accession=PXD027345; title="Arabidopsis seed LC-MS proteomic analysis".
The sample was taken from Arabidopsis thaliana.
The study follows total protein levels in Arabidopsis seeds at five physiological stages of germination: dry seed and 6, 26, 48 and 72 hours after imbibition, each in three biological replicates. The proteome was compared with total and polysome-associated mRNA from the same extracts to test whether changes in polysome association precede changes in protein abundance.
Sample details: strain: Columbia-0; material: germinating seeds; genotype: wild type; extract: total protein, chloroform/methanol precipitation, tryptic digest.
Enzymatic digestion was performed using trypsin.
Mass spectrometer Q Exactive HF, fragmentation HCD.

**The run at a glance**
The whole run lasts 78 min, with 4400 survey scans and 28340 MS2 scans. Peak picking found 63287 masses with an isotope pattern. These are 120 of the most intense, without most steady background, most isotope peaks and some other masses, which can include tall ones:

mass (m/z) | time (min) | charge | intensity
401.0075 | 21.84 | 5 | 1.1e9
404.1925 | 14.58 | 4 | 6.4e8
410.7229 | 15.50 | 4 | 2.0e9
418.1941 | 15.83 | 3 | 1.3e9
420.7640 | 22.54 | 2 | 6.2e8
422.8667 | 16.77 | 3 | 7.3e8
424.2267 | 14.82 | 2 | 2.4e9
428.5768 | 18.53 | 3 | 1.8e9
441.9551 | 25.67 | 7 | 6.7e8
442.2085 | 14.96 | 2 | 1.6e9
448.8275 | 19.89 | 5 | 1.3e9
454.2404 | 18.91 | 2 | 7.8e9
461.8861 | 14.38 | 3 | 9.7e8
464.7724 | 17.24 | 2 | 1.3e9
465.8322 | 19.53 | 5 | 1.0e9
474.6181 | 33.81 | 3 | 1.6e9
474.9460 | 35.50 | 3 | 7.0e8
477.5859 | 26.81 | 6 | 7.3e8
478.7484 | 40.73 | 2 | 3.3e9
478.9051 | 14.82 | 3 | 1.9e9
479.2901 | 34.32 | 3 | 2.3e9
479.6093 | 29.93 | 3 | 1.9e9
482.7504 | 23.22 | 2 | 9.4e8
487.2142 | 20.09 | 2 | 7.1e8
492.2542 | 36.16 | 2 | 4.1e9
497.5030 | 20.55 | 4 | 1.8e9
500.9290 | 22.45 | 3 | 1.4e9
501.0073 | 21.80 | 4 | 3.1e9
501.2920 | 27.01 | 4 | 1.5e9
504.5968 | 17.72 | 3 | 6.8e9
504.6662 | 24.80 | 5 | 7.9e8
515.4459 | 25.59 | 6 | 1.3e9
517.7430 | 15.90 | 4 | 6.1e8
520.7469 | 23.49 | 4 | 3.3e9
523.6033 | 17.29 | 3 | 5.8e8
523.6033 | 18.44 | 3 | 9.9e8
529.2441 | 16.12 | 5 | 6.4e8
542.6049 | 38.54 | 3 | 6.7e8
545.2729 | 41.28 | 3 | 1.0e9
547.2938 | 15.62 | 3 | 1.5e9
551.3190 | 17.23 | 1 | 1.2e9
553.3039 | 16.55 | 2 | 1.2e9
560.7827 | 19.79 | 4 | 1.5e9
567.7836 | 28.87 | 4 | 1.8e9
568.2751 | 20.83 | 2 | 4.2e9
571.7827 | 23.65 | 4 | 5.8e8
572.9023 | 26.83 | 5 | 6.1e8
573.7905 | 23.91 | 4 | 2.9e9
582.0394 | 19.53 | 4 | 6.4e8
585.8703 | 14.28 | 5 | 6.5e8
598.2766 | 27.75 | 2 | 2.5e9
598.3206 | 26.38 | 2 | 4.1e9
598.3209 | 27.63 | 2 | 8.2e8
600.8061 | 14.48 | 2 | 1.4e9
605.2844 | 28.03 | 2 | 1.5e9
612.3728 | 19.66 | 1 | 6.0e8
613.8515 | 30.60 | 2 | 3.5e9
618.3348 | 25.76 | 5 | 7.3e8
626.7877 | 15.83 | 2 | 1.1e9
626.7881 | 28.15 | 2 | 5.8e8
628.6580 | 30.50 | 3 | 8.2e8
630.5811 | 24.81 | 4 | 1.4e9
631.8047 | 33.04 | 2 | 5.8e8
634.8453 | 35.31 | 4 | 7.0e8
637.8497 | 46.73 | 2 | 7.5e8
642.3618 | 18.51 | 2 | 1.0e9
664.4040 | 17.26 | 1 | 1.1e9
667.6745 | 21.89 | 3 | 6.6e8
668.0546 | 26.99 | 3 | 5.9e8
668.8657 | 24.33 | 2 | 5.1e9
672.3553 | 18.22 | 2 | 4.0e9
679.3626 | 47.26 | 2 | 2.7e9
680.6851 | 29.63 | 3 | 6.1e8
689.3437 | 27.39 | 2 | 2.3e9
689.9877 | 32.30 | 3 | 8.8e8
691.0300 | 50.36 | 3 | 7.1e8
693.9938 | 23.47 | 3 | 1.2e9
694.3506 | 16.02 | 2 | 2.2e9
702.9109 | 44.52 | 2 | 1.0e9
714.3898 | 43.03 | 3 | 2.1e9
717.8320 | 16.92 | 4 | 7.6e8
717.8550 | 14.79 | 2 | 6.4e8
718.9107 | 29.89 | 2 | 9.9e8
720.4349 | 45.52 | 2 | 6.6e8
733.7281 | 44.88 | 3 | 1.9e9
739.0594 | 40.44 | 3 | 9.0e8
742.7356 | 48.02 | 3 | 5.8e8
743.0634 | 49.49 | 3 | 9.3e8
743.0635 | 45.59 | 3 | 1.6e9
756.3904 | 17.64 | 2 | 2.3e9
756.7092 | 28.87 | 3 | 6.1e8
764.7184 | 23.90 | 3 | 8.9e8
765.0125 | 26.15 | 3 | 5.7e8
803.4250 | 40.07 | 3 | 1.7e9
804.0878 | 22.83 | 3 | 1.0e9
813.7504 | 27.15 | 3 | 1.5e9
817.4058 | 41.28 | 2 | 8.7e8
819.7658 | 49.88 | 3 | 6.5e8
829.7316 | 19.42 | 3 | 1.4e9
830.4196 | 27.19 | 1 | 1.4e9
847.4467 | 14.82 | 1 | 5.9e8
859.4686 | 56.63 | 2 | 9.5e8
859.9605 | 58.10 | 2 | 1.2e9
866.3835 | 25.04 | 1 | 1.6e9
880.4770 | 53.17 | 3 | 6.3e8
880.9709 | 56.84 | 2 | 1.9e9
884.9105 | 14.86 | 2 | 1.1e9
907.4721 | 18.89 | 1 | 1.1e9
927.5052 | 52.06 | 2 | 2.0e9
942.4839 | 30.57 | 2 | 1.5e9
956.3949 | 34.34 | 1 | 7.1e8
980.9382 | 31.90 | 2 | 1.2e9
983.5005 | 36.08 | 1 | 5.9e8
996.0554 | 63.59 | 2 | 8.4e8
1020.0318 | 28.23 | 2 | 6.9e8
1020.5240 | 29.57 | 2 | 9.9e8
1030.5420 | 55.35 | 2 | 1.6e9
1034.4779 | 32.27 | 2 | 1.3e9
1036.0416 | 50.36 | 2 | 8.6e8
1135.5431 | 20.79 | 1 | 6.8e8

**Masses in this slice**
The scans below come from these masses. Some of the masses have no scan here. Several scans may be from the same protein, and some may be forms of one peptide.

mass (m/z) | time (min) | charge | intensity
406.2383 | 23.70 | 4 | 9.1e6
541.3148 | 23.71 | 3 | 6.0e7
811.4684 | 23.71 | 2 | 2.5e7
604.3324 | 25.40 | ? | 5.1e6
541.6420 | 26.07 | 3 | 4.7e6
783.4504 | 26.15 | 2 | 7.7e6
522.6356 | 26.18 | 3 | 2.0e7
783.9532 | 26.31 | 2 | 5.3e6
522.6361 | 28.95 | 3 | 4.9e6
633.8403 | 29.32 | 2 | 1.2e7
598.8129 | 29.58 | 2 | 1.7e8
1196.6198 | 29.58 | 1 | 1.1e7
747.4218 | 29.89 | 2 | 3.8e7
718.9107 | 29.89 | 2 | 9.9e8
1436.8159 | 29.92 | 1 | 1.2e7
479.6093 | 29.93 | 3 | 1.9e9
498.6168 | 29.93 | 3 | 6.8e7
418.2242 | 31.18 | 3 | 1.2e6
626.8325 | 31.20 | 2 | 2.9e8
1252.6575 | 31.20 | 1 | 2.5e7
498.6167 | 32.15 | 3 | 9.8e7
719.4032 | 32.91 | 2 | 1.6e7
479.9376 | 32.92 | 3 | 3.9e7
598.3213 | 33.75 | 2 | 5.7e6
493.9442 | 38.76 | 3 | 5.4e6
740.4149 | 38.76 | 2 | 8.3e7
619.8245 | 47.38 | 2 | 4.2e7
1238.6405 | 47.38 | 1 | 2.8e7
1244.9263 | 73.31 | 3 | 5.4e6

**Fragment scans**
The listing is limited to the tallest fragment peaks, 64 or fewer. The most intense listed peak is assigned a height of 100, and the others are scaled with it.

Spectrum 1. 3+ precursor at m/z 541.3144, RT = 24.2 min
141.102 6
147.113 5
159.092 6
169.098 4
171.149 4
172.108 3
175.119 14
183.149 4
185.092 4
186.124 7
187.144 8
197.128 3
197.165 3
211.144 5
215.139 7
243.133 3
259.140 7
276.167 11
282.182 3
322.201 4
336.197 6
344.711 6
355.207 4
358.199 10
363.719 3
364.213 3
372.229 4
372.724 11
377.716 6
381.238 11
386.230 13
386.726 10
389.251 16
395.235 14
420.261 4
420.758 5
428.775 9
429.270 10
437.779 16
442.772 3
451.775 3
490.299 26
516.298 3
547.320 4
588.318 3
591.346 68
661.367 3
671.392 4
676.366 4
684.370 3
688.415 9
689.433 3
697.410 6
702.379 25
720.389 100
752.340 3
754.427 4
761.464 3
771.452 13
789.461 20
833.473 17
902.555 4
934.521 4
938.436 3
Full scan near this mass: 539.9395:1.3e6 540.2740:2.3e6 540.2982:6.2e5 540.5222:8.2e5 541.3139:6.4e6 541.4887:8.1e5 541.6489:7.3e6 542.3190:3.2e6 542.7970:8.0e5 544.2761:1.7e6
Annotation:
b2-H2O(2+) 141.102
y1 175.119
b1 186.124
TL-CO internal 187.144
TL-H2O internal 197.128
TL internal 215.139
LE internal 243.133
y2-NH3 259.140
y2 276.167
b2-NH3 282.182
b5-NH3(2+) 336.197
b5(2+) 344.711
y3-NH3 372.229
b6-H2O(2+) 386.230
y3 389.251
b6(2+) 395.235
b7-H2O(2+) 442.772
b7(2+) 451.775
y4 490.299
b8(2+) 516.298
y5 591.346
b5-NH3 671.392
b5 688.415
y6-H2O 702.379
y6 720.389
a6 761.464
b6-H2O 771.452
b6 789.461
y7 833.473
b7 902.555
y8 934.521
Proposed peptide: [+57.0215]-KIKFNTLETTLTR (0.70)

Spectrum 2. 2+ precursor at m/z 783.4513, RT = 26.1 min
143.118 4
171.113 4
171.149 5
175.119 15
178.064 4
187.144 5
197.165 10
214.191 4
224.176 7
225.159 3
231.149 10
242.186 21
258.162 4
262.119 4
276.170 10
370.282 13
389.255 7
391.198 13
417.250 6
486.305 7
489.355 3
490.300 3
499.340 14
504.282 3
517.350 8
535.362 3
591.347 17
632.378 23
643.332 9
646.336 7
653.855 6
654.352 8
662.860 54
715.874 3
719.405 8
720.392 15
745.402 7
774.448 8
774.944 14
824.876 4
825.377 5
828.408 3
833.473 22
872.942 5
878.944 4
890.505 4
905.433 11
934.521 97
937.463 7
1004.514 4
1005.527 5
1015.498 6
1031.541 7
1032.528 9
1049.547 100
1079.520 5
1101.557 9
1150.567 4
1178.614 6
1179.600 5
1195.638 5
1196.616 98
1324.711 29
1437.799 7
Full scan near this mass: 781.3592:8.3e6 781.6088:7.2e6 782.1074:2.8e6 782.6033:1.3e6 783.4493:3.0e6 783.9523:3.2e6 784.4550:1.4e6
Annotation:
y1 175.119
a2 214.191
b2-H2O 224.176
b2-NH3 225.159
b2 242.186
y2 276.170
b3 370.282
y3 389.255
KFN[+0.9840] internal 391.198
a4 489.355
y4 490.300
b4-H2O 499.340
IKFN[+0.9840] internal 504.282
b4 517.350
y5 591.347
b5 632.378
y11-H2O(2+) 653.855
y11-NH3(2+) 654.352
y11(2+) 662.860
y12(2+) 719.405
y6 720.392
precursor-H2O(2+) 774.448
precursor-H2O(2+) 13C 774.944
y7 833.473
y8 934.521
y9-H2O 1031.541
y9-NH3 1032.528
y9 1049.547
y10-H2O 1178.614
y10-NH3 1179.600
y10 1196.616
y11 1324.711
y12 1437.799
Proposed peptide: KIKFN[+0.9840]TLETTLTR (0.99)

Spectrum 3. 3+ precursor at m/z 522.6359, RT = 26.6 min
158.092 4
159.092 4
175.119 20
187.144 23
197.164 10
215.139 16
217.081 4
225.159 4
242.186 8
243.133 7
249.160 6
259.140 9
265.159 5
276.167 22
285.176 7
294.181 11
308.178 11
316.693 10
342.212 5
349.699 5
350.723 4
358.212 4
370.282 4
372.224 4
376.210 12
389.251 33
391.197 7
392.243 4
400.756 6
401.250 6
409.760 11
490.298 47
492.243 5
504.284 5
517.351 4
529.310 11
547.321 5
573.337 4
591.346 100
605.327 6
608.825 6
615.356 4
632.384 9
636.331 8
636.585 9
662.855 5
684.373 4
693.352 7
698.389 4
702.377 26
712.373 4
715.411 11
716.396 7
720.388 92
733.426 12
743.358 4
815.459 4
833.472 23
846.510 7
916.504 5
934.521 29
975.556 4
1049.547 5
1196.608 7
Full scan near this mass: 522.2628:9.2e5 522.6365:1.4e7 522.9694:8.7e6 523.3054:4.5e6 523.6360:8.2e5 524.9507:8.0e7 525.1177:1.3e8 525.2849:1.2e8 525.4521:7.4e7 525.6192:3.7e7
Same neutral mass as scan 2, in a different charge state and at about the same time. The peaks in common include that scan's y4, y5, y6, y7, y8, y9, y10 and y11(2+).
Annotation:
y1-NH3 158.092
y1 175.119
TL-CO internal 187.144
TL internal 215.139
N[+0.9840]T internal 217.081
b2-NH3 225.159
b2 242.186
LE internal 243.133
y2-NH3 259.140
y2 276.167
b5-NH3(2+) 308.178
b5(2+) 316.693
b6-H2O(2+) 358.212
b3 370.282
y3-NH3 372.224
y3 389.251
KFN[+0.9840] internal 391.197
y4 490.298
KFN[+0.9840]T internal 492.243
IKFN[+0.9840] internal 504.284
b4 517.351
y5-H2O 573.337
y5 591.346
b5-NH3 615.356
b5 632.384
y11(2+) 662.855
y6-H2O 702.377
b6-H2O 715.411
b6-NH3 716.396
y6 720.388
b6 733.426
y7-H2O 815.459
y7 833.472
b7 846.510
y8-H2O 916.504
y8 934.521
b8 975.556
y9 1049.547
y10 1196.608
Proposed peptide: KIKFN[+0.9840]TLETTLTR (0.98)

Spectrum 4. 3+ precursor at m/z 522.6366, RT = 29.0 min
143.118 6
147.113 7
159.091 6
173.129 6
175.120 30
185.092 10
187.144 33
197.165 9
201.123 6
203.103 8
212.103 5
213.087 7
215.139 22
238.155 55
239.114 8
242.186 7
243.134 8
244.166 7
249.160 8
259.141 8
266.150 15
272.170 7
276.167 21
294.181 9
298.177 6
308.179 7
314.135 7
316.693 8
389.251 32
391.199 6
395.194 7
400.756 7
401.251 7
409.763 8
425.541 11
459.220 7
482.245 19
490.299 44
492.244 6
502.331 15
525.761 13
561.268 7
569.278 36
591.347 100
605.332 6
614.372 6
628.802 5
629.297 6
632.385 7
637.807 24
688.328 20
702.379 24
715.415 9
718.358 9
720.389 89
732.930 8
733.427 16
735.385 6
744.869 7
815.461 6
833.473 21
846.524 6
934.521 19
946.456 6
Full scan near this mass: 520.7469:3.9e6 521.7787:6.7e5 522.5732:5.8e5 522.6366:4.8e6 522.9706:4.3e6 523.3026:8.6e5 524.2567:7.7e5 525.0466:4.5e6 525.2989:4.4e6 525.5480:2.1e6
Same neutral mass as scan 2, in a different charge state, but 3 min later. The peaks in common include that scan's y1, y2, y3, y4, y5, y6, y7 and y8.
Annotation:
y1 175.120
TT-H2O internal 185.092
TL-CO internal 187.144
TT internal 203.103
TL internal 215.139
b2 242.186
LE internal 243.134
y2-NH3 259.141
y2 276.167
b5-NH3(2+) 308.179
b5(2+) 316.693
y3 389.251
KFN[+0.9840] internal 391.199
y4 490.299
KFN[+0.9840]T internal 492.244
y5 591.347
b5-H2O 614.372
y6-H2O 702.379
b6-H2O 715.415
y6 720.389
b6 733.427
y7-H2O 815.461
y7 833.473
y8 934.521
Proposed peptide: KIKFN[+0.9840]TLETTLTR (0.80)

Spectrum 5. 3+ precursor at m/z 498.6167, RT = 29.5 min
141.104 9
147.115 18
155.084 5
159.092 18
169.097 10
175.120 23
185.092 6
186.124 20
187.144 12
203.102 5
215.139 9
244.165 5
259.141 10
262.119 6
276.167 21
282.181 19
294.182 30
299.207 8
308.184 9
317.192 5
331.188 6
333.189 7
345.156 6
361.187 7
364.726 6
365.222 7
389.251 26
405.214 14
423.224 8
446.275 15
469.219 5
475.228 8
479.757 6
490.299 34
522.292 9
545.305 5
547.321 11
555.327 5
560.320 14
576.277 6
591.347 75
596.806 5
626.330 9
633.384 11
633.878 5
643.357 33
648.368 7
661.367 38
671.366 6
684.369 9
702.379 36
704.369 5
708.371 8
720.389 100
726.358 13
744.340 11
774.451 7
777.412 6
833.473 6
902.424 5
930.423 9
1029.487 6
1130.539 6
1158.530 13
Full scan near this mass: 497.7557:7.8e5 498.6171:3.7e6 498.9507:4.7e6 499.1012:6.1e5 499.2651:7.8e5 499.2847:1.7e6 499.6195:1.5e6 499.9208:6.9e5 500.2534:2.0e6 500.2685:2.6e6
Compared with scan 3, this peptide measures about 72.06 Da lighter. Recurring here: that scan's y1, y2, y3, y4, y5, y6 and y7. Moved by the same mass: that scan's b5 to 560.320 (b4 here), b6 to 661.367 (b5 here), b7 to 774.451 (b6 here).
Annotation:
b2-H2O(2+) 141.104
y1 175.120
TT-H2O internal 185.092
y3-H2O(2+) 186.124
TL-CO internal 187.144
TT internal 203.102
TL internal 215.139
y2-NH3 259.141
FN internal 262.119
y2 276.167
b2-NH3 282.181
b2 299.207
b5(2+) 331.188
y3 389.251
b3 446.275
y4 490.299
b4 560.320
y5 591.347
b5-H2O 643.357
b5 661.367
y6-H2O 702.379
y6 720.389
b6 774.451
y7 833.473
Proposed peptide: [+57.0215]-IKFNTLETTLTR (0.60) or IK[+57.0215]FNTLETTLTR (0.15)
Positional isomers that this scan does not fully resolve.

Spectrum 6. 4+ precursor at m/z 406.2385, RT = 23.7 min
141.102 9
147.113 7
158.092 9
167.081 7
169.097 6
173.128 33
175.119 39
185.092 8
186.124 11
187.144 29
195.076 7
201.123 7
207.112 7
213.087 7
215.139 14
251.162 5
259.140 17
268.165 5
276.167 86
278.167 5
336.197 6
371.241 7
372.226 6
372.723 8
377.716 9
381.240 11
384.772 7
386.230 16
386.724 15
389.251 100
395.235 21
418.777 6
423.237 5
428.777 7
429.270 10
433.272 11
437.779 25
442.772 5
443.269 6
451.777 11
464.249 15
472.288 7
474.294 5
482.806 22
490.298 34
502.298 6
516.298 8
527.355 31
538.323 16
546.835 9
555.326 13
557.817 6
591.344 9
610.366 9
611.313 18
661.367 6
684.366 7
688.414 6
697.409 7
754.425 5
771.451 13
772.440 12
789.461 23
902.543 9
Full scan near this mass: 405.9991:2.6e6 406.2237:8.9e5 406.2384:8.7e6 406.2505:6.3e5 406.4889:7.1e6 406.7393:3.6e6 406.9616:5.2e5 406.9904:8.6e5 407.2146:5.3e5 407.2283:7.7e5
Compared with scan 2, the neutral mass is about 56.04 Da heavier. Shared peaks include scan 2's y1, y2, y3, y4 and y5. Shifted by that mass: that scan's b5 to 688.414.
Annotation:
b2-H2O(2+) 141.102
y1-NH3 158.092
y1 175.119
b1 186.124
TL-CO internal 187.144
TL internal 215.139
y2-NH3 259.140
y2 276.167
b5-NH3(2+) 336.197
y3-H2O 371.241
y3-NH3 372.226
b6-H2O(2+) 386.230
b6-NH3(2+) 386.724
y3 389.251
b6(2+) 395.235
b7-H2O(2+) 442.772
b7-H2O(2+) 13C 443.269
b7(2+) 451.777
y4-H2O 472.288
y4 490.298
b8(2+) 516.298
b9-H2O(2+) 557.817
y5 591.344
b5 688.414
b6-H2O 771.451
b6-NH3 772.440
b6 789.461
b7 902.543
Proposed peptide: [+57.0215]-KIKFNTLETTLTR (0.60) or K[+57.0215]IKFNTLETTLTR (0.15)
Positional isomers that this scan does not fully resolve.

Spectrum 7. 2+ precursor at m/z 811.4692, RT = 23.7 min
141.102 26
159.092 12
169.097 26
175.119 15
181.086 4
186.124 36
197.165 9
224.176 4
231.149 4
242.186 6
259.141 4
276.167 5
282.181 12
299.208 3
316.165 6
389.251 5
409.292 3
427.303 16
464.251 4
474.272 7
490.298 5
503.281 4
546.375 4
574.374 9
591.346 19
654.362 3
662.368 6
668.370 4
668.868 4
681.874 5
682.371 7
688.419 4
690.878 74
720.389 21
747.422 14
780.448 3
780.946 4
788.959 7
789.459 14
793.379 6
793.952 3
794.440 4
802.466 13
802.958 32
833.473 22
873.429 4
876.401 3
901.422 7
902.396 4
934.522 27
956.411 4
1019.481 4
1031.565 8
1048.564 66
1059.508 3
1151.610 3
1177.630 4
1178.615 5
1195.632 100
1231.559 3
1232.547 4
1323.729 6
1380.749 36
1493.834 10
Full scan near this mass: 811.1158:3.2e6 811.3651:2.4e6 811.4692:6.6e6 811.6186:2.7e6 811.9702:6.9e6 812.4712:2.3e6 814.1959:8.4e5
Annotation:
y1 175.119
b1 186.124
IK internal 242.186
y2-NH3 259.141
y2 276.167
b2-NH3 282.181
b2 299.208
y3 389.251
b3-H2O 409.292
b3 427.303
y4 490.298
a4 546.375
b4 574.374
y5 591.346
y11(2+) 662.368
b5 688.419
y6 720.389
b6 789.459
precursor-H2O(2+) 802.466
precursor-NH3(2+) 802.958
y7 833.473
y8 934.522
y9 1048.564
y10-H2O 1177.630
y10-NH3 1178.615
y10 1195.632
y11 1323.729
Proposed peptide: [+57.0215]-KIKFNTLETTLTR (0.45) or KIK[+57.0215]FNTLETTLTR (0.25) or K[+57.0215]IKFNTLETTLTR (0.05)
Positional isomers that this scan does not fully resolve.

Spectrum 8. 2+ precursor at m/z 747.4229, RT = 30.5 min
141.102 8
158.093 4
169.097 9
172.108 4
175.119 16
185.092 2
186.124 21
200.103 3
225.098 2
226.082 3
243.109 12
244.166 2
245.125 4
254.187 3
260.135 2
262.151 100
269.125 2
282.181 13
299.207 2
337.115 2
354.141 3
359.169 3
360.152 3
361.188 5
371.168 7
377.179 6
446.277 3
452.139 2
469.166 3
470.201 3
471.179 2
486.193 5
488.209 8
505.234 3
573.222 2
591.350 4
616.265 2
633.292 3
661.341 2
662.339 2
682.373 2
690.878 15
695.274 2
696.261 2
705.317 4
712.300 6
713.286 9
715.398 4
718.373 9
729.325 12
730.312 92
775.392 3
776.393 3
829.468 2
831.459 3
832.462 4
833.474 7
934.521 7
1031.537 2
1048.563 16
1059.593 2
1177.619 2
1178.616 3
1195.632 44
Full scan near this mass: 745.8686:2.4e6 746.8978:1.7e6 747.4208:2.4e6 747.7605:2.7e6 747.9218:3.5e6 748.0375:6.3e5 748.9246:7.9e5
Relative to scan 3, the neutral mass is about 72.05 Da lighter. Recurring here: scan 3's y1, y5, y7 and y8.
Annotation:
y1-NH3 158.093
y1 175.119
b2-NH3 282.181
b2 299.207
b3 446.277
y5 591.350
y11(2+) 690.878
y7 833.474
y8 934.521
y9-NH3 1031.537
y9 1048.563
y10-H2O 1177.619
y10-NH3 1178.616
y10 1195.632
Proposed peptide: IK[+57.0215]FNTLETTLTR (0.90)

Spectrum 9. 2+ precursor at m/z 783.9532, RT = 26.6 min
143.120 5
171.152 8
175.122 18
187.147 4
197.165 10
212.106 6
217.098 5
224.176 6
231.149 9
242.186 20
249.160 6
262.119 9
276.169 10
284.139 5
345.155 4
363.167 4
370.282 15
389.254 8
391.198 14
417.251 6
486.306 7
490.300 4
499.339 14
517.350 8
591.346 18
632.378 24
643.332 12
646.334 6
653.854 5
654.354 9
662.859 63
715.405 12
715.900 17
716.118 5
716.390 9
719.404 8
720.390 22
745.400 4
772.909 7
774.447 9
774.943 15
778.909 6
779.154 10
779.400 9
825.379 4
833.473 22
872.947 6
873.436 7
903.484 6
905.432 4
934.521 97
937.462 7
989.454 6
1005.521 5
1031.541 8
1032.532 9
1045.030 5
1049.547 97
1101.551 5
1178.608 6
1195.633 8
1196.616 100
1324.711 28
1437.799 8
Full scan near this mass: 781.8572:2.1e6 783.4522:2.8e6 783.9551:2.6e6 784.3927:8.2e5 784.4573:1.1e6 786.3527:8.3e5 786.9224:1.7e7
Annotation:
y1 175.122
b2-H2O 224.176
b2 242.186
y2 276.169
b3 370.282
y3 389.254
KFN[+0.9840] internal 391.198
y4 490.300
b4-H2O 499.339
b4 517.350
y5 591.346
b5 632.378
y11-H2O(2+) 653.854
y11-H2O(2+) 13C 654.354
y11(2+) 662.859
y12(2+) 719.404
y6 720.390
precursor-H2O(2+) 774.447
precursor-NH3(2+) 774.943
y7 833.473
y8 934.521
y9-H2O 1031.541
y9-NH3 1032.532
y9 1049.547
y10-H2O 1178.608
y10 1196.616
y11 1324.711
y12 1437.799
Proposed peptide: KIKFN[+0.9840]TLETTLTR with an M+1 precursor (0.90)

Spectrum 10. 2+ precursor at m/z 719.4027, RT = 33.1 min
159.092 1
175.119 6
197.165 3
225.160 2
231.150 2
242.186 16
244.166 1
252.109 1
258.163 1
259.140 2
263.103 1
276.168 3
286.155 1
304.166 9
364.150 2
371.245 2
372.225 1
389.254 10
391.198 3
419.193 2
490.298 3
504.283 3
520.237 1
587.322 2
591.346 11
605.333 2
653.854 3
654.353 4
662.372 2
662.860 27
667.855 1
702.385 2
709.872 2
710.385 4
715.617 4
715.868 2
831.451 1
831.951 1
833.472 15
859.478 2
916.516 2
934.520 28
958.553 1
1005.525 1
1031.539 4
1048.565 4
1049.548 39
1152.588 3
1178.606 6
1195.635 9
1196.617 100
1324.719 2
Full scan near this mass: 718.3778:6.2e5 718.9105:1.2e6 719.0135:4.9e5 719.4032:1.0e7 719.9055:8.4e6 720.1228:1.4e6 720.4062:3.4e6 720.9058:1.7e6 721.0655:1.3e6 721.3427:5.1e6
Compared with scan 8, the neutral mass is about 56.04 Da lighter. Shared peaks include that scan's y1, y5, y7 and y8. Moved by the same mass, divided by the ion's charge: that scan's y11(2+) to 662.860.
Annotation:
y1 175.119
b2-NH3 225.160
b2 242.186
y2-NH3 259.140
FN[+0.9840] internal 263.103
y2 276.168
FN[+0.9840]T internal 364.150
b3-H2O 371.245
b3-NH3 372.225
b3 389.254
KFN[+0.9840] internal 391.198
y4 490.298
b4 504.283
b5-H2O 587.322
y5 591.346
b5 605.333
y11-H2O(2+) 653.854
y11-H2O(2+) 13C 654.353
y11(2+) 662.860
y6-H2O 702.385
y7 833.472
y8-H2O 916.516
y8 934.520
b9-H2O 1031.539
b9 1049.548
y10-H2O 1178.606
y10 1196.617
y11 1324.719
Proposed peptide: IKFN[+0.9840]TLETTLTR (0.98)

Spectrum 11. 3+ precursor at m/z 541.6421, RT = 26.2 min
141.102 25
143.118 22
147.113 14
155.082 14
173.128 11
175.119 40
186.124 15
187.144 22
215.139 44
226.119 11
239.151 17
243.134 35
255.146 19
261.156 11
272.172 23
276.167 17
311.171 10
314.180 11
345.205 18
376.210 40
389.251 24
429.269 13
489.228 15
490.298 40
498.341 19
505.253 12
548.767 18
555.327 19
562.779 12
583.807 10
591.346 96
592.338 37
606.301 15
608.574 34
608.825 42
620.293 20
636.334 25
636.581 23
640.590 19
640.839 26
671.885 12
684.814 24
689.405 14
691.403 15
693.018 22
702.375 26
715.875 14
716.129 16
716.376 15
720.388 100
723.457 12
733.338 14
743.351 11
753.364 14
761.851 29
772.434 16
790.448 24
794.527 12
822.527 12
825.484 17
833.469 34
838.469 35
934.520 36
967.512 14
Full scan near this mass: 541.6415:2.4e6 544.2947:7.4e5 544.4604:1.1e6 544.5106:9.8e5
Annotation:
y1 175.119
y3-H2O(2+) 186.124
y2 276.167
b5(2+) 345.205
y3 389.251
y4 490.298
y5 591.346
b5 689.405
y6-H2O 702.375
y6 720.388
b6-H2O 772.434
b6 790.448
y7 833.469
y8 934.520
Proposed peptide: K[+58.0055]IKFNTLETTLTR (0.45) or KIK[+58.0055]FNTLETTLTR (0.25)
Positional isomers that this scan does not fully resolve.

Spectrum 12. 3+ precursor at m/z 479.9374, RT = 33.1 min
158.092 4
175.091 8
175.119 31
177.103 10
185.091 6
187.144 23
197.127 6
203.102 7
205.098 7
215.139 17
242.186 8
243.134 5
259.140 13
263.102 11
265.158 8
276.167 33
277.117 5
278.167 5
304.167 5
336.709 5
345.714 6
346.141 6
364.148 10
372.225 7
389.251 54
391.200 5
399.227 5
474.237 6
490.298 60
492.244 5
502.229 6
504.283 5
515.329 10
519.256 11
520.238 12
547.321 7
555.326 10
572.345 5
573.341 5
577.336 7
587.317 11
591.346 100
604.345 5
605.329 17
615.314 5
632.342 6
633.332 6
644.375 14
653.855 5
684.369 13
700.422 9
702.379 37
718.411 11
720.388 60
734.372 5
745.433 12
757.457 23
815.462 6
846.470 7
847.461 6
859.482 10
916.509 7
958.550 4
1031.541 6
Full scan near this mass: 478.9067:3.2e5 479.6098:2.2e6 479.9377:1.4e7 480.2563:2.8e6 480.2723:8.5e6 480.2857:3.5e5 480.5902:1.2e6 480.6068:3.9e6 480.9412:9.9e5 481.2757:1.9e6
The same neutral mass as scan 10, in a different charge state and at about the same time. The peaks in common include scan 10's b2, b3, b4, b5, y1, y2, y4 and y5.
Annotation:
y1-NH3 158.092
y1 175.119
TT-H2O internal 185.091
TL-CO internal 187.144
TL-H2O internal 197.127
TT internal 203.102
TL internal 215.139
b2 242.186
LE internal 243.134
y2-NH3 259.140
FN[+0.9840] internal 263.102
y2 276.167
FN[+0.9840]T-H2O internal 346.141
FN[+0.9840]T internal 364.148
b3-NH3 372.225
b3 389.251
KFN[+0.9840] internal 391.200
y4 490.298
KFN[+0.9840]T internal 492.244
b4 504.283
y5-H2O 573.341
a5 577.336
b5-H2O 587.317
y5 591.346
b5 605.329
b11(2+) 632.342
y11-H2O(2+) 653.855
y6-H2O 702.379
b6 718.411
y6 720.388
y7-H2O 815.462
b7 847.461
y8-H2O 916.509
b9-H2O 1031.541
Proposed peptide: IKFN[+0.9840]TLETTLTR (0.95)

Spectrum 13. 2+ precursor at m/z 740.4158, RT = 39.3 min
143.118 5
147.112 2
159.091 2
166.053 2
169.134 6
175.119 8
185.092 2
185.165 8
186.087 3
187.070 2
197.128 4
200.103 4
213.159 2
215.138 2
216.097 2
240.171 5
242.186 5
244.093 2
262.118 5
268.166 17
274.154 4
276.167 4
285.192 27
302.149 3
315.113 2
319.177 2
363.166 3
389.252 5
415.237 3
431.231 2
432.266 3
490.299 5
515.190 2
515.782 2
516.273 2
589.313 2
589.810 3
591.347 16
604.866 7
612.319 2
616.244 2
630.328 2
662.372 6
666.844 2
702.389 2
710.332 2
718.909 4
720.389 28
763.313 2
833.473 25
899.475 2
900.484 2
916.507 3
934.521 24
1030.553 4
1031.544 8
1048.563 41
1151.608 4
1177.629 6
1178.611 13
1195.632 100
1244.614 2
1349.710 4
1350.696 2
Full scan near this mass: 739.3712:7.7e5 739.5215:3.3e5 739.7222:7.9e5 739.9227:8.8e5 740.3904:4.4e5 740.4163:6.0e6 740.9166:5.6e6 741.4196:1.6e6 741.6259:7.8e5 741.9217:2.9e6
Against scan 8, this peptide measures about 14.01 Da lighter. Recurring here: that scan's y1, y5, y7, y8, y9 and y10. Moved by the same mass: scan 8's b2 to 285.192, b3 to 432.266.
Annotation:
y1 175.119
TL-H2O internal 197.128
TL internal 215.138
NT internal 216.097
FN internal 262.118
b2-NH3 268.166
y2 276.167
b2 285.192
FNT internal 363.166
y3 389.252
b3-NH3 415.237
b3 432.266
y4 490.299
y9-H2O(2+) 515.782
y9-NH3(2+) 516.273
y10-H2O(2+) 589.313
y10-NH3(2+) 589.810
y5 591.347
b5-NH3 630.328
y11(2+) 662.372
y6 720.389
y7 833.473
y8-H2O 916.507
y8 934.521
y9-H2O 1030.553
y9-NH3 1031.544
y9 1048.563
y10-H2O 1177.629
y10-NH3 1178.611
y10 1195.632
Proposed peptide: [+43.0058]-IKFNTLETTLTR (0.80) or IK[+43.0058]FNTLETTLTR (0.05)
Positional isomers that this scan does not fully resolve.

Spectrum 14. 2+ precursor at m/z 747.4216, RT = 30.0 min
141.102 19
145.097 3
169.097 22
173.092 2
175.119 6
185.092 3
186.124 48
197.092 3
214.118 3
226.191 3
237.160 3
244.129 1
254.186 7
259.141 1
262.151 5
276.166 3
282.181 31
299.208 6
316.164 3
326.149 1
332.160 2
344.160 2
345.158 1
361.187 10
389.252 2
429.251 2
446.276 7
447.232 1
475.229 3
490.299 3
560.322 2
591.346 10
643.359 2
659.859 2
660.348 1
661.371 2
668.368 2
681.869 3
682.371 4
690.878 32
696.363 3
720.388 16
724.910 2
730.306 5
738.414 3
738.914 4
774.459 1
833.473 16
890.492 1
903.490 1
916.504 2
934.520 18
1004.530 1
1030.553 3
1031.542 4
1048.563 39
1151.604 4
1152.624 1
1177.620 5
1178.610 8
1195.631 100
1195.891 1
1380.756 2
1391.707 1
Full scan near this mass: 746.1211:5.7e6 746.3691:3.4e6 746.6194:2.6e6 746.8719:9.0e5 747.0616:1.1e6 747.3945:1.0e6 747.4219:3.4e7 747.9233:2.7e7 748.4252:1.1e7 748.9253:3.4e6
Same precursor as scan 8. Shared peaks include that scan's b3, y1, y5, y7, y8, y9, y10 and y11(2+).
Annotation:
y1 175.119
y2-NH3 259.141
y2 276.166
b2-NH3 282.181
b2 299.208
y3 389.252
b3-NH3 429.251
b3 446.276
K[+57.0215]FN internal 447.232
y4 490.299
b4 560.322
y5 591.346
b5-H2O 643.359
b5 661.371
y11-H2O(2+) 681.869
y11-NH3(2+) 682.371
y11(2+) 690.878
y6 720.388
precursor-H2O(2+) 738.414
precursor-H2O(2+) 13C 738.914
y7 833.473
b7 903.490
y8-H2O 916.504
y8 934.520
y9-H2O 1030.553
y9-NH3 1031.542
y9 1048.563
y10-H2O 1177.620
y10-NH3 1178.610
y10 1195.631
y11 1380.756
Proposed peptide: IK[+57.0215]FNTLETTLTR (0.90)

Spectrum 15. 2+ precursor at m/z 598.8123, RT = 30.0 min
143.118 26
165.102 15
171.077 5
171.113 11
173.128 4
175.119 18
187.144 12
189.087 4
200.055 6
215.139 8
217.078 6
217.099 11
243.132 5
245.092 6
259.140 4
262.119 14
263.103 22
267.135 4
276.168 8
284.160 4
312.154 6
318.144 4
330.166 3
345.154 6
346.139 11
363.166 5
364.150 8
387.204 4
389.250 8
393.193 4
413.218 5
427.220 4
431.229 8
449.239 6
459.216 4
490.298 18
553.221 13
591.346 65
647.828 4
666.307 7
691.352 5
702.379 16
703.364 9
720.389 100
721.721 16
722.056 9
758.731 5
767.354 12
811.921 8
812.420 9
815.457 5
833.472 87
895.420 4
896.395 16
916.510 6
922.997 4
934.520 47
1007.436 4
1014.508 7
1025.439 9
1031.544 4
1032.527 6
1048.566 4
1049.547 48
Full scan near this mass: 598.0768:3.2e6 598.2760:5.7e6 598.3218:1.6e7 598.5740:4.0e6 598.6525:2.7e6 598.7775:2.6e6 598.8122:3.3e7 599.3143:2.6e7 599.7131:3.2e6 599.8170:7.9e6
Relative to scan 12, this peptide measures about 241.18 Da lighter. Recurring here: that scan's y1, y2, y4, y5 and y6. Shifted by that mass: scan 12's b4 to 263.103 (b2 here), b5 to 364.150 (b3 here).
Annotation:
y1 175.119
TL-CO internal 187.144
TL internal 215.139
LE internal 243.132
b2-H2O 245.092
y2-NH3 259.140
b2 263.103
y2 276.168
N[+0.9840]TL-H2O internal 312.154
N[+0.9840]TL internal 330.166
b3-H2O 346.139
b3 364.150
y3 389.250
y4 490.298
y5 591.346
y6-H2O 702.379
y6-NH3 703.364
y6 720.389
y7-H2O 815.457
y7 833.472
y8-H2O 916.510
y8 934.520
y9-H2O 1031.544
y9-NH3 1032.527
y9 1049.547
Proposed peptide: FN[+0.9840]TLETTLTR (0.85) or FNTLETTLTR with an M+1 precursor (0.10)
The 1 Da shift has two readings: isotope or deamidation.

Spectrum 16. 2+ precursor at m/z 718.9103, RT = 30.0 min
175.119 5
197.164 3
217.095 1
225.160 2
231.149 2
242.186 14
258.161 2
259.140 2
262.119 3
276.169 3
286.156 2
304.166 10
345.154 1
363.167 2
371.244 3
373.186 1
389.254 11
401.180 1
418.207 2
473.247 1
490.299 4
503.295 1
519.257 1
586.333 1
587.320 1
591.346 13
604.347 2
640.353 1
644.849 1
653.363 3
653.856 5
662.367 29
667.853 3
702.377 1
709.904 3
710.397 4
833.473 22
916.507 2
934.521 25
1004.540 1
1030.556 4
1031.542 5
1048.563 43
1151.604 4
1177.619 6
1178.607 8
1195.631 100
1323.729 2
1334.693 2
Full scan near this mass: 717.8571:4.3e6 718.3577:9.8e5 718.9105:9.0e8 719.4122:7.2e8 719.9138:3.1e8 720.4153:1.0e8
Relative to scan 14, the neutral mass is about 57.02 Da lighter. The peaks in common include that scan's y1, y2, y4, y5, y7, y8 and y10. Moved by the same mass: scan 14's b2 to 242.186, b3 to 389.254, b4 to 503.295, b5 to 604.347, y11 to 1323.729.
Annotation:
y1 175.119
b2-NH3 225.160
b2 242.186
y2-NH3 259.140
FN internal 262.119
y2 276.169
FNT-H2O internal 345.154
FNT internal 363.167
b3-H2O 371.244
b3 389.254
y4 490.299
b4 503.295
b5-H2O 586.333
b5-NH3 587.320
y5 591.346
b5 604.347
y11-H2O(2+) 653.363
y11-NH3(2+) 653.856
y11(2+) 662.367
y6-H2O 702.377
precursor-H2O(2+) 709.904
precursor-NH3(2+) 710.397
y7 833.473
y8-H2O 916.507
y8 934.521
b9-H2O 1030.556
b9-NH3 1031.542
b9 1048.563
y10-H2O 1177.619
y10-NH3 1178.607
y10 1195.631
y11 1323.729
Proposed peptide: IKFNTLETTLTR (0.99)

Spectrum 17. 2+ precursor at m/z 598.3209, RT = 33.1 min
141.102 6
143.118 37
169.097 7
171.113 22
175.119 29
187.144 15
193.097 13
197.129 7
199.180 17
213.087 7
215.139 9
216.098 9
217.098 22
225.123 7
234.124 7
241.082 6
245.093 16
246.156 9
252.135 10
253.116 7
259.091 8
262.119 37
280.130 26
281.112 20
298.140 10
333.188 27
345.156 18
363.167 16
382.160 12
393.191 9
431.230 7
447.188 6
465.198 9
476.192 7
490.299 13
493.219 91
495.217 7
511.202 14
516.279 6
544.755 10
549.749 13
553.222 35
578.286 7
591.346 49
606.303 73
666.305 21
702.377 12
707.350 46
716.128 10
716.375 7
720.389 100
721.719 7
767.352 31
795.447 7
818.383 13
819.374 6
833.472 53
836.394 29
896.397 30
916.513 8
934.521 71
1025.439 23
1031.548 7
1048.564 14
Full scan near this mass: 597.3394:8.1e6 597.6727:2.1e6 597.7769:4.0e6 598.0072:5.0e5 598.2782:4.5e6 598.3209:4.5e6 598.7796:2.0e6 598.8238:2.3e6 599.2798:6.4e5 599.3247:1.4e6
Compared with scan 15, the neutral mass is about 0.98 Da lighter. The peaks in common include that scan's y1, y4, y5, y6, y7 and y8. Moved by the same mass: scan 15's b2 to 262.119, b3 to 363.167, y9 to 1048.564.
Annotation:
y1 175.119
a2 234.124
b2-NH3 245.093
b2 262.119
b3-H2O 345.156
b3 363.167
y4 490.299
y5 591.346
y6-H2O 702.377
y6 720.389
y7 833.472
y8-H2O 916.513
y8 934.521
y9 1048.564
Proposed peptide: FNTLETTLTR (0.99)

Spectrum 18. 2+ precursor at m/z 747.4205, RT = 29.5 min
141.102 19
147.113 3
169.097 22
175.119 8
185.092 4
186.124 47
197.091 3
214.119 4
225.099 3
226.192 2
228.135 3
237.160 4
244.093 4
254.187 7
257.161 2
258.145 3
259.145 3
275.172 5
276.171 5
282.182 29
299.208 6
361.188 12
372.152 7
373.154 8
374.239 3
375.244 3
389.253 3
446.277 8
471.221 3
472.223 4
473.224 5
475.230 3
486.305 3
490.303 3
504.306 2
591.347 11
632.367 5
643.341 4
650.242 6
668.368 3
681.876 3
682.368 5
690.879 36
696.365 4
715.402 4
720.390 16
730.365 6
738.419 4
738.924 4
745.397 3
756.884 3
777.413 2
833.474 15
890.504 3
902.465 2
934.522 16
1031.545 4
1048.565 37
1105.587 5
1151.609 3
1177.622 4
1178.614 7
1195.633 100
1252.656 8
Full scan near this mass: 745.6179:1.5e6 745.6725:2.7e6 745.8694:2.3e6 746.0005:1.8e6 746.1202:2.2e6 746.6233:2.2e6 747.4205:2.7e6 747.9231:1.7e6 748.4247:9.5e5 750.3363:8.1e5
Same precursor as scan 14. Recurring here: scan 14's y4, y5, y6, y7, y8, y9, y10 and y11(2+).
Annotation:
y1 175.119
b2-NH3 282.182
b2 299.208
y3 389.253
b3 446.277
y4 490.303
y5 591.347
y11-H2O(2+) 681.876
y11-NH3(2+) 682.368
y11(2+) 690.879
y6 720.390
precursor-H2O(2+) 738.419
precursor-H2O(2+) 13C 738.924
y7 833.474
y8 934.522
y9-NH3 1031.545
y9 1048.565
b9 1105.587
y10-H2O 1177.622
y10-NH3 1178.614
y10 1195.633
Proposed peptide: IK[+57.0215]FNTLETTLTR (0.75)

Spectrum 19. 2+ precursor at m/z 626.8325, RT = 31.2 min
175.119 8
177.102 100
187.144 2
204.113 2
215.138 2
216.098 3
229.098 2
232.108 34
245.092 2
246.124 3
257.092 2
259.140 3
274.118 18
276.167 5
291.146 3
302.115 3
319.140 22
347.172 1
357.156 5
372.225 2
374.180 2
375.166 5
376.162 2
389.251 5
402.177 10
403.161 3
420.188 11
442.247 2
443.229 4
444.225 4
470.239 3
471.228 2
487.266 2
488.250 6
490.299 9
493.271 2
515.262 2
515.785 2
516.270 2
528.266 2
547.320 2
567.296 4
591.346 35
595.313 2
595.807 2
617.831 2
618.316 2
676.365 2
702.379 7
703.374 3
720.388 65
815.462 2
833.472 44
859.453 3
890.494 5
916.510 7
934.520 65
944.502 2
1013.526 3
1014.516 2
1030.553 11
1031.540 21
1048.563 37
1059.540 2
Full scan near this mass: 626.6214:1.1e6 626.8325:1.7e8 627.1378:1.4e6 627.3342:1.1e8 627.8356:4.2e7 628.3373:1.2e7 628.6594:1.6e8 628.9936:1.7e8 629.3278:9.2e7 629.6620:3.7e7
Relative to scan 17, the neutral mass is about 57.02 Da heavier. Recurring here: scan 17's y1, y4, y5, y6, y7, y8 and y9. Shifted by that mass: scan 17's b2 to 319.140, b3 to 420.188.
Annotation:
y1 175.119
a1 177.102
TL-CO internal 187.144
TL internal 215.138
NT internal 216.098
y2-NH3 259.140
y2 276.167
a2 291.146
b2-NH3 302.115
b2 319.140
y3-NH3 372.225
y3 389.251
b3-H2O 402.177
b3-NH3 403.161
b3 420.188
y4 490.299
b4-H2O 515.262
y9-H2O(2+) 515.785
y9-NH3(2+) 516.270
y5 591.346
precursor-H2O(2+) 617.831
precursor-NH3(2+) 618.316
y6-H2O 702.379
y6 720.388
y7-H2O 815.462
y7 833.472
y8-H2O 916.510
y8 934.520
y9-H2O 1030.553
y9-NH3 1031.540
y9 1048.563
Proposed peptide: [+57.0215]-FNTLETTLTR (0.85)

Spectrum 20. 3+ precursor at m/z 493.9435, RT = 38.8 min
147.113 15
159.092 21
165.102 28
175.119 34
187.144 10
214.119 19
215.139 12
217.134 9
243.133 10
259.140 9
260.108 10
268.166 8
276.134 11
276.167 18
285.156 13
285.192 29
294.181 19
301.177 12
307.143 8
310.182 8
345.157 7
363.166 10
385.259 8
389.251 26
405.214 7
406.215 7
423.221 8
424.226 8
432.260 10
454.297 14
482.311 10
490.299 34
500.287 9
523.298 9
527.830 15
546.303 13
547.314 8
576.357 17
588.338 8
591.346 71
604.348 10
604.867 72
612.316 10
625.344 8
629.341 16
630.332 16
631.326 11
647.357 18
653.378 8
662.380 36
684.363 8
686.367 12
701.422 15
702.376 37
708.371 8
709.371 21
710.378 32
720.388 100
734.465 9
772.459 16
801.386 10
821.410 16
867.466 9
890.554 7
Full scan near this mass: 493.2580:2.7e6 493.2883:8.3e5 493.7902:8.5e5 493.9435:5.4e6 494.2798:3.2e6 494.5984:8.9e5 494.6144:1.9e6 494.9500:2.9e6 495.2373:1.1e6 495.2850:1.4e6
Relative to scan 14, the neutral mass is about 14.02 Da lighter. Recurring here: scan 14's y1, y2, y3, y4, y5 and y6. Shifted by that mass: scan 14's b2 to 285.192, b3 to 432.260, b4 to 546.303, b5 to 647.357.
Annotation:
y1 175.119
y2-NH3 259.140
b2-NH3 268.166
y2 276.167
b2 285.192
FNT-H2O internal 345.157
FNT internal 363.166
y3 389.251
b3 432.260
y4 490.299
b4 546.303
y5 591.346
b5-H2O 629.341
b5 647.357
y6-H2O 702.376
y6 720.388
Proposed peptide: [+43.0058]-IKFNTLETTLTR (0.90)

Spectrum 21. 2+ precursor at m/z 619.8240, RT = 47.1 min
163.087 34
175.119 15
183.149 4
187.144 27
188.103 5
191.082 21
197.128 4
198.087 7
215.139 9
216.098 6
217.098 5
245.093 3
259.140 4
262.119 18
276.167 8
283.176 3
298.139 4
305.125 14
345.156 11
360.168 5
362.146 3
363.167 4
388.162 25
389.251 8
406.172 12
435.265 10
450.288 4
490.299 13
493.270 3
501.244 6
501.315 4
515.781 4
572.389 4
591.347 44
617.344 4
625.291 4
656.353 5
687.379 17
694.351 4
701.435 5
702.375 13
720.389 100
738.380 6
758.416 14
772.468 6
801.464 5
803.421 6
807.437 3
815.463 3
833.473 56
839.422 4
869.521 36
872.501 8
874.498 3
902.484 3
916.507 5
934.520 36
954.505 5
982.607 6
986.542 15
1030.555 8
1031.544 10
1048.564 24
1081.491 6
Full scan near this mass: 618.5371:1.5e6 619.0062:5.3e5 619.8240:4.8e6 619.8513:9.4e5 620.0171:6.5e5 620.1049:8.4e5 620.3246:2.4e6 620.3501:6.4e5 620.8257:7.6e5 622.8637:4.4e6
Compared with scan 19, the neutral mass is about 14.02 Da lighter. Shared peaks include scan 19's y2, y3, y4, y5, y6, y7, y8 and y9. Moved by the same mass: that scan's b2 to 305.125, b3 to 406.172.
Annotation:
a1 163.087
y1 175.119
TL-CO internal 187.144
NT-CO internal 188.103
b1 191.082
TL-H2O internal 197.128
NT-H2O internal 198.087
TL internal 215.139
NT internal 216.098
y2-NH3 259.140
y2 276.167
b2 305.125
b3-H2O 388.162
y3 389.251
b3 406.172
y4 490.299
b4-H2O 501.244
y9-H2O(2+) 515.781
y5 591.347
y6-H2O 702.375
y6 720.389
y7-H2O 815.463
y7 833.473
y8-H2O 916.507
y8 934.520
y9-H2O 1030.555
y9-NH3 1031.544
y9 1048.564
Proposed peptide: [+43.0058]-FNTLETTLTR (0.85)

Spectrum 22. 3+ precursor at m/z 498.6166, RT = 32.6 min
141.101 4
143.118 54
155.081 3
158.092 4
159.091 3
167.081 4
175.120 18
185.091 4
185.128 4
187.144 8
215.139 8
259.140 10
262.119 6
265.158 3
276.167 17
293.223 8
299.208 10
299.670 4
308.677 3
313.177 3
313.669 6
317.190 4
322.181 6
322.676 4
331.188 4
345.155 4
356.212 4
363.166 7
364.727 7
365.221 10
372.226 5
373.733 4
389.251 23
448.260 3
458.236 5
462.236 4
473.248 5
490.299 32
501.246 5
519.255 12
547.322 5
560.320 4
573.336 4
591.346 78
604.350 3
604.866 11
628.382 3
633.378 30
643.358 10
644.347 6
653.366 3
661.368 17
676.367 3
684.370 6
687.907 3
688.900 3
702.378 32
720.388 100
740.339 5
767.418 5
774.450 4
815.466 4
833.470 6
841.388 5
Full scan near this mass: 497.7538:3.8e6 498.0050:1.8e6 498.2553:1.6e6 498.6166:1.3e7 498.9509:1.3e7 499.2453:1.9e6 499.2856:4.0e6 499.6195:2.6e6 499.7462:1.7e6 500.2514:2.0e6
The same neutral mass as scan 14, at another charge, but 3 min later. A modification may sit on another residue here, which would move the fragments between the two sites. Recurring here: scan 14's b5, y1, y2, y3, y4, y5, y6 and y7.
Annotation:
b2-H2O(2+) 141.101
a1 143.118
y1-NH3 158.092
y1 175.120
TL-CO internal 187.144
TL internal 215.139
y2-NH3 259.140
FN internal 262.119
y2 276.167
b2 299.208
b5-H2O(2+) 322.181
b5-NH3(2+) 322.676
b5(2+) 331.188
FNT-H2O internal 345.155
FNT internal 363.166
y3-NH3 372.226
y3 389.251
y4 490.299
b4 560.320
y5-H2O 573.336
y5 591.346
a5 633.378
b5-H2O 643.358
b5-NH3 644.347
y11-H2O(2+) 653.366
b5 661.368
y6-H2O 702.378
y6 720.388
b6 774.450
y7-H2O 815.466
y7 833.470
Proposed peptide: [+57.0215]-IKFNTLETTLTR (0.50) or IK[+57.0215]FNTLETTLTR (0.20)
Positional isomers that this scan does not fully resolve.

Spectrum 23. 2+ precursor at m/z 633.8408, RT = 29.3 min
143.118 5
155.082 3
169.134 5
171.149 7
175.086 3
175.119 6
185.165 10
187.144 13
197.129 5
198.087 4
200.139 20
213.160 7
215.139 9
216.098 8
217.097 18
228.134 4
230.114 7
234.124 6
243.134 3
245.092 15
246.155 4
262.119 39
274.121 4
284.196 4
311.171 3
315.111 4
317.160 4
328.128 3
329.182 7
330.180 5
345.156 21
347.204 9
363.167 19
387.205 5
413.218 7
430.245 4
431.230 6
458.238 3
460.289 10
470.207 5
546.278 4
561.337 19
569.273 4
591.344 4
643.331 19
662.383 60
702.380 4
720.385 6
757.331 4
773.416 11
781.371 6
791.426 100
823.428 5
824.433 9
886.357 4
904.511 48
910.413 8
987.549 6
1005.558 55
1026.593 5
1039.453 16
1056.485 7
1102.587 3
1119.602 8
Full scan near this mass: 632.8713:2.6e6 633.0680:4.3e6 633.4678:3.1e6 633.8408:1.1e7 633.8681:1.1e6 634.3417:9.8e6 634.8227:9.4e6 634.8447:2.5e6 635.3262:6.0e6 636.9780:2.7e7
Compared with scan 17, this peptide measures about 71.04 Da heavier. Shared peaks include that scan's b2 and b3. Moved by the same mass: that scan's y1 to 246.155 (y2 here), y4 to 561.337 (y5 here), y5 to 662.383 (y6 here), y6 to 791.426 (y7 here), y7 to 904.511 (y8 here).
Annotation:
TL-CO internal 187.144
TL-H2O internal 197.129
NT-H2O internal 198.087
TL internal 215.139
NT internal 216.098
a2 234.124
LE internal 243.134
b2-NH3 245.092
y2 246.155
b2 262.119
NTL-H2O internal 311.171
NTL internal 329.182
y3-NH3 330.180
b3-H2O 345.156
y3 347.204
b3 363.167
b4-H2O 458.238
y4 460.289
y5 561.337
y6 662.383
y7-H2O 773.416
y7 791.426
y8 904.511
y9-H2O 987.549
y9 1005.558
y10 1119.602
Proposed peptide: FNTLETTLTRA (0.99)

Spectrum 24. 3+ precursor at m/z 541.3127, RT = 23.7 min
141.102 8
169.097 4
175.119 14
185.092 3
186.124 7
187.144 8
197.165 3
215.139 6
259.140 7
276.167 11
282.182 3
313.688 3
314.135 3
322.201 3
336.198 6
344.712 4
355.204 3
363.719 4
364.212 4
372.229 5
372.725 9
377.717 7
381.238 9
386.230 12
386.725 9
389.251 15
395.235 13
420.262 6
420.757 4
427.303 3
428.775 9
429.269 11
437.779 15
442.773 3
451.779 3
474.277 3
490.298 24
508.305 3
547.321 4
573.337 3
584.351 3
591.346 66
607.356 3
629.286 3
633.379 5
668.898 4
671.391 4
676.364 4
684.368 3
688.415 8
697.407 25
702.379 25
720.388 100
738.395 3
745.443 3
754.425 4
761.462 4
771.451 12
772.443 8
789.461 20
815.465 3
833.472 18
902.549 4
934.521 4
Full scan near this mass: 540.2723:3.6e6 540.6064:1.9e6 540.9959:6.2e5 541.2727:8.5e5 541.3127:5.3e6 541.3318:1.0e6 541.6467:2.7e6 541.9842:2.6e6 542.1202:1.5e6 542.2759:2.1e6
Against scan 2, this peptide measures about 56.03 Da heavier. Shared peaks include that scan's y1, y2, y3, y4, y5, y6, y7 and y8. Moved by the same mass: scan 2's b5 to 688.415.
Annotation:
b2-H2O(2+) 141.102
y1 175.119
b1 186.124
TL-CO internal 187.144
TL internal 215.139
y2-NH3 259.140
y2 276.167
b2-NH3 282.182
b5-NH3(2+) 336.198
b5(2+) 344.712
y3-NH3 372.229
b6-H2O(2+) 386.230
b6-NH3(2+) 386.725
y3 389.251
b6(2+) 395.235
b3 427.303
b7-H2O(2+) 442.773
b7(2+) 451.779
y4 490.298
y5-H2O 573.337
y5 591.346
b5-NH3 671.391
b5 688.415
y6-H2O 702.379
y6 720.388
a6 761.462
b6-H2O 771.451
b6 789.461
y7-H2O 815.465
y7 833.472
b7 902.549
y8 934.521
Proposed peptide: [+57.0215]-KIKFNTLETTLTR (0.75)

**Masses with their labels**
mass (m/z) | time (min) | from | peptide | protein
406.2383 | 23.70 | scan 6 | [+57.0215]-KIKFNTLETTLTR (uncertain) | CRC, if the peptide is right
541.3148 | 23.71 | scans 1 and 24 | [+57.0215]-KIKFNTLETTLTR (uncertain) | CRC, if the peptide is right
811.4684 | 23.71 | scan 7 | [+57.0215]-KIKFNTLETTLTR (only a guess) | CRC, if the peptide is right
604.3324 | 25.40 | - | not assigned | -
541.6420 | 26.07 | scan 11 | K[+58.0055]IKFNTLETTLTR (only a guess) | CRC, if the peptide is right
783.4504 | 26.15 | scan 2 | KIKFN[+0.9840]TLETTLTR | CRC
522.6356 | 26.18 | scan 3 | KIKFN[+0.9840]TLETTLTR | CRC
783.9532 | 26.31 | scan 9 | KIKFN[+0.9840]TLETTLTR with an M+1 precursor | CRC
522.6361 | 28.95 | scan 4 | KIKFN[+0.9840]TLETTLTR (uncertain) | CRC, if the peptide is right
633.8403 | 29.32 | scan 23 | FNTLETTLTRA | CRC
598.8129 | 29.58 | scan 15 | FN[+0.9840]TLETTLTR | CRC
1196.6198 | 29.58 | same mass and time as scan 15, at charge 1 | FN[+0.9840]TLETTLTR | CRC
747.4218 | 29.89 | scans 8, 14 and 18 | IK[+57.0215]FNTLETTLTR | CRC
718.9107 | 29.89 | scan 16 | IKFNTLETTLTR | CRC
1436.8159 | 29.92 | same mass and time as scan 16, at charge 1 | IKFNTLETTLTR | CRC
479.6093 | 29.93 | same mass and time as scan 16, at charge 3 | IKFNTLETTLTR | CRC
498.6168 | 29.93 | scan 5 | [+57.0215]-IKFNTLETTLTR (uncertain) | CRC, if the peptide is right
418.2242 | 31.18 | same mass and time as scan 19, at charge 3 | [+57.0215]-FNTLETTLTR | CRC
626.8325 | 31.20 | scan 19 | [+57.0215]-FNTLETTLTR | CRC
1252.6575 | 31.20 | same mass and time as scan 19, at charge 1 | [+57.0215]-FNTLETTLTR | CRC
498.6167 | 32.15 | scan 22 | [+57.0215]-IKFNTLETTLTR (uncertain) | CRC, if the peptide is right
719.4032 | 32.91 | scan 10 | IKFN[+0.9840]TLETTLTR | CRC
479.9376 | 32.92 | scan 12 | IKFN[+0.9840]TLETTLTR | CRC
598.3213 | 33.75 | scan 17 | FNTLETTLTR | CRC
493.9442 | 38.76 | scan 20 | [+43.0058]-IKFNTLETTLTR | CRC
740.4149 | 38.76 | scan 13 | [+43.0058]-IKFNTLETTLTR (site uncertain) | CRC
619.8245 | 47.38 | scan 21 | [+43.0058]-FNTLETTLTR | CRC
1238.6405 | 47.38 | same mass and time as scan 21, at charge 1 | [+43.0058]-FNTLETTLTR | CRC
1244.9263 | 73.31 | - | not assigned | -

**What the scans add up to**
- Scans 2, 3, 8, 9, 10, 12, 13, 14, 15, 16, 17, 19, 20, 21 and 23: 4 peptides of 12S seed storage protein CRC (CRC, Q96318). These scans cover residues 496-509 of its 524 residues. Scans 1, 4, 5, 6, 7, 11, 18, 22 and 24 may belong here too.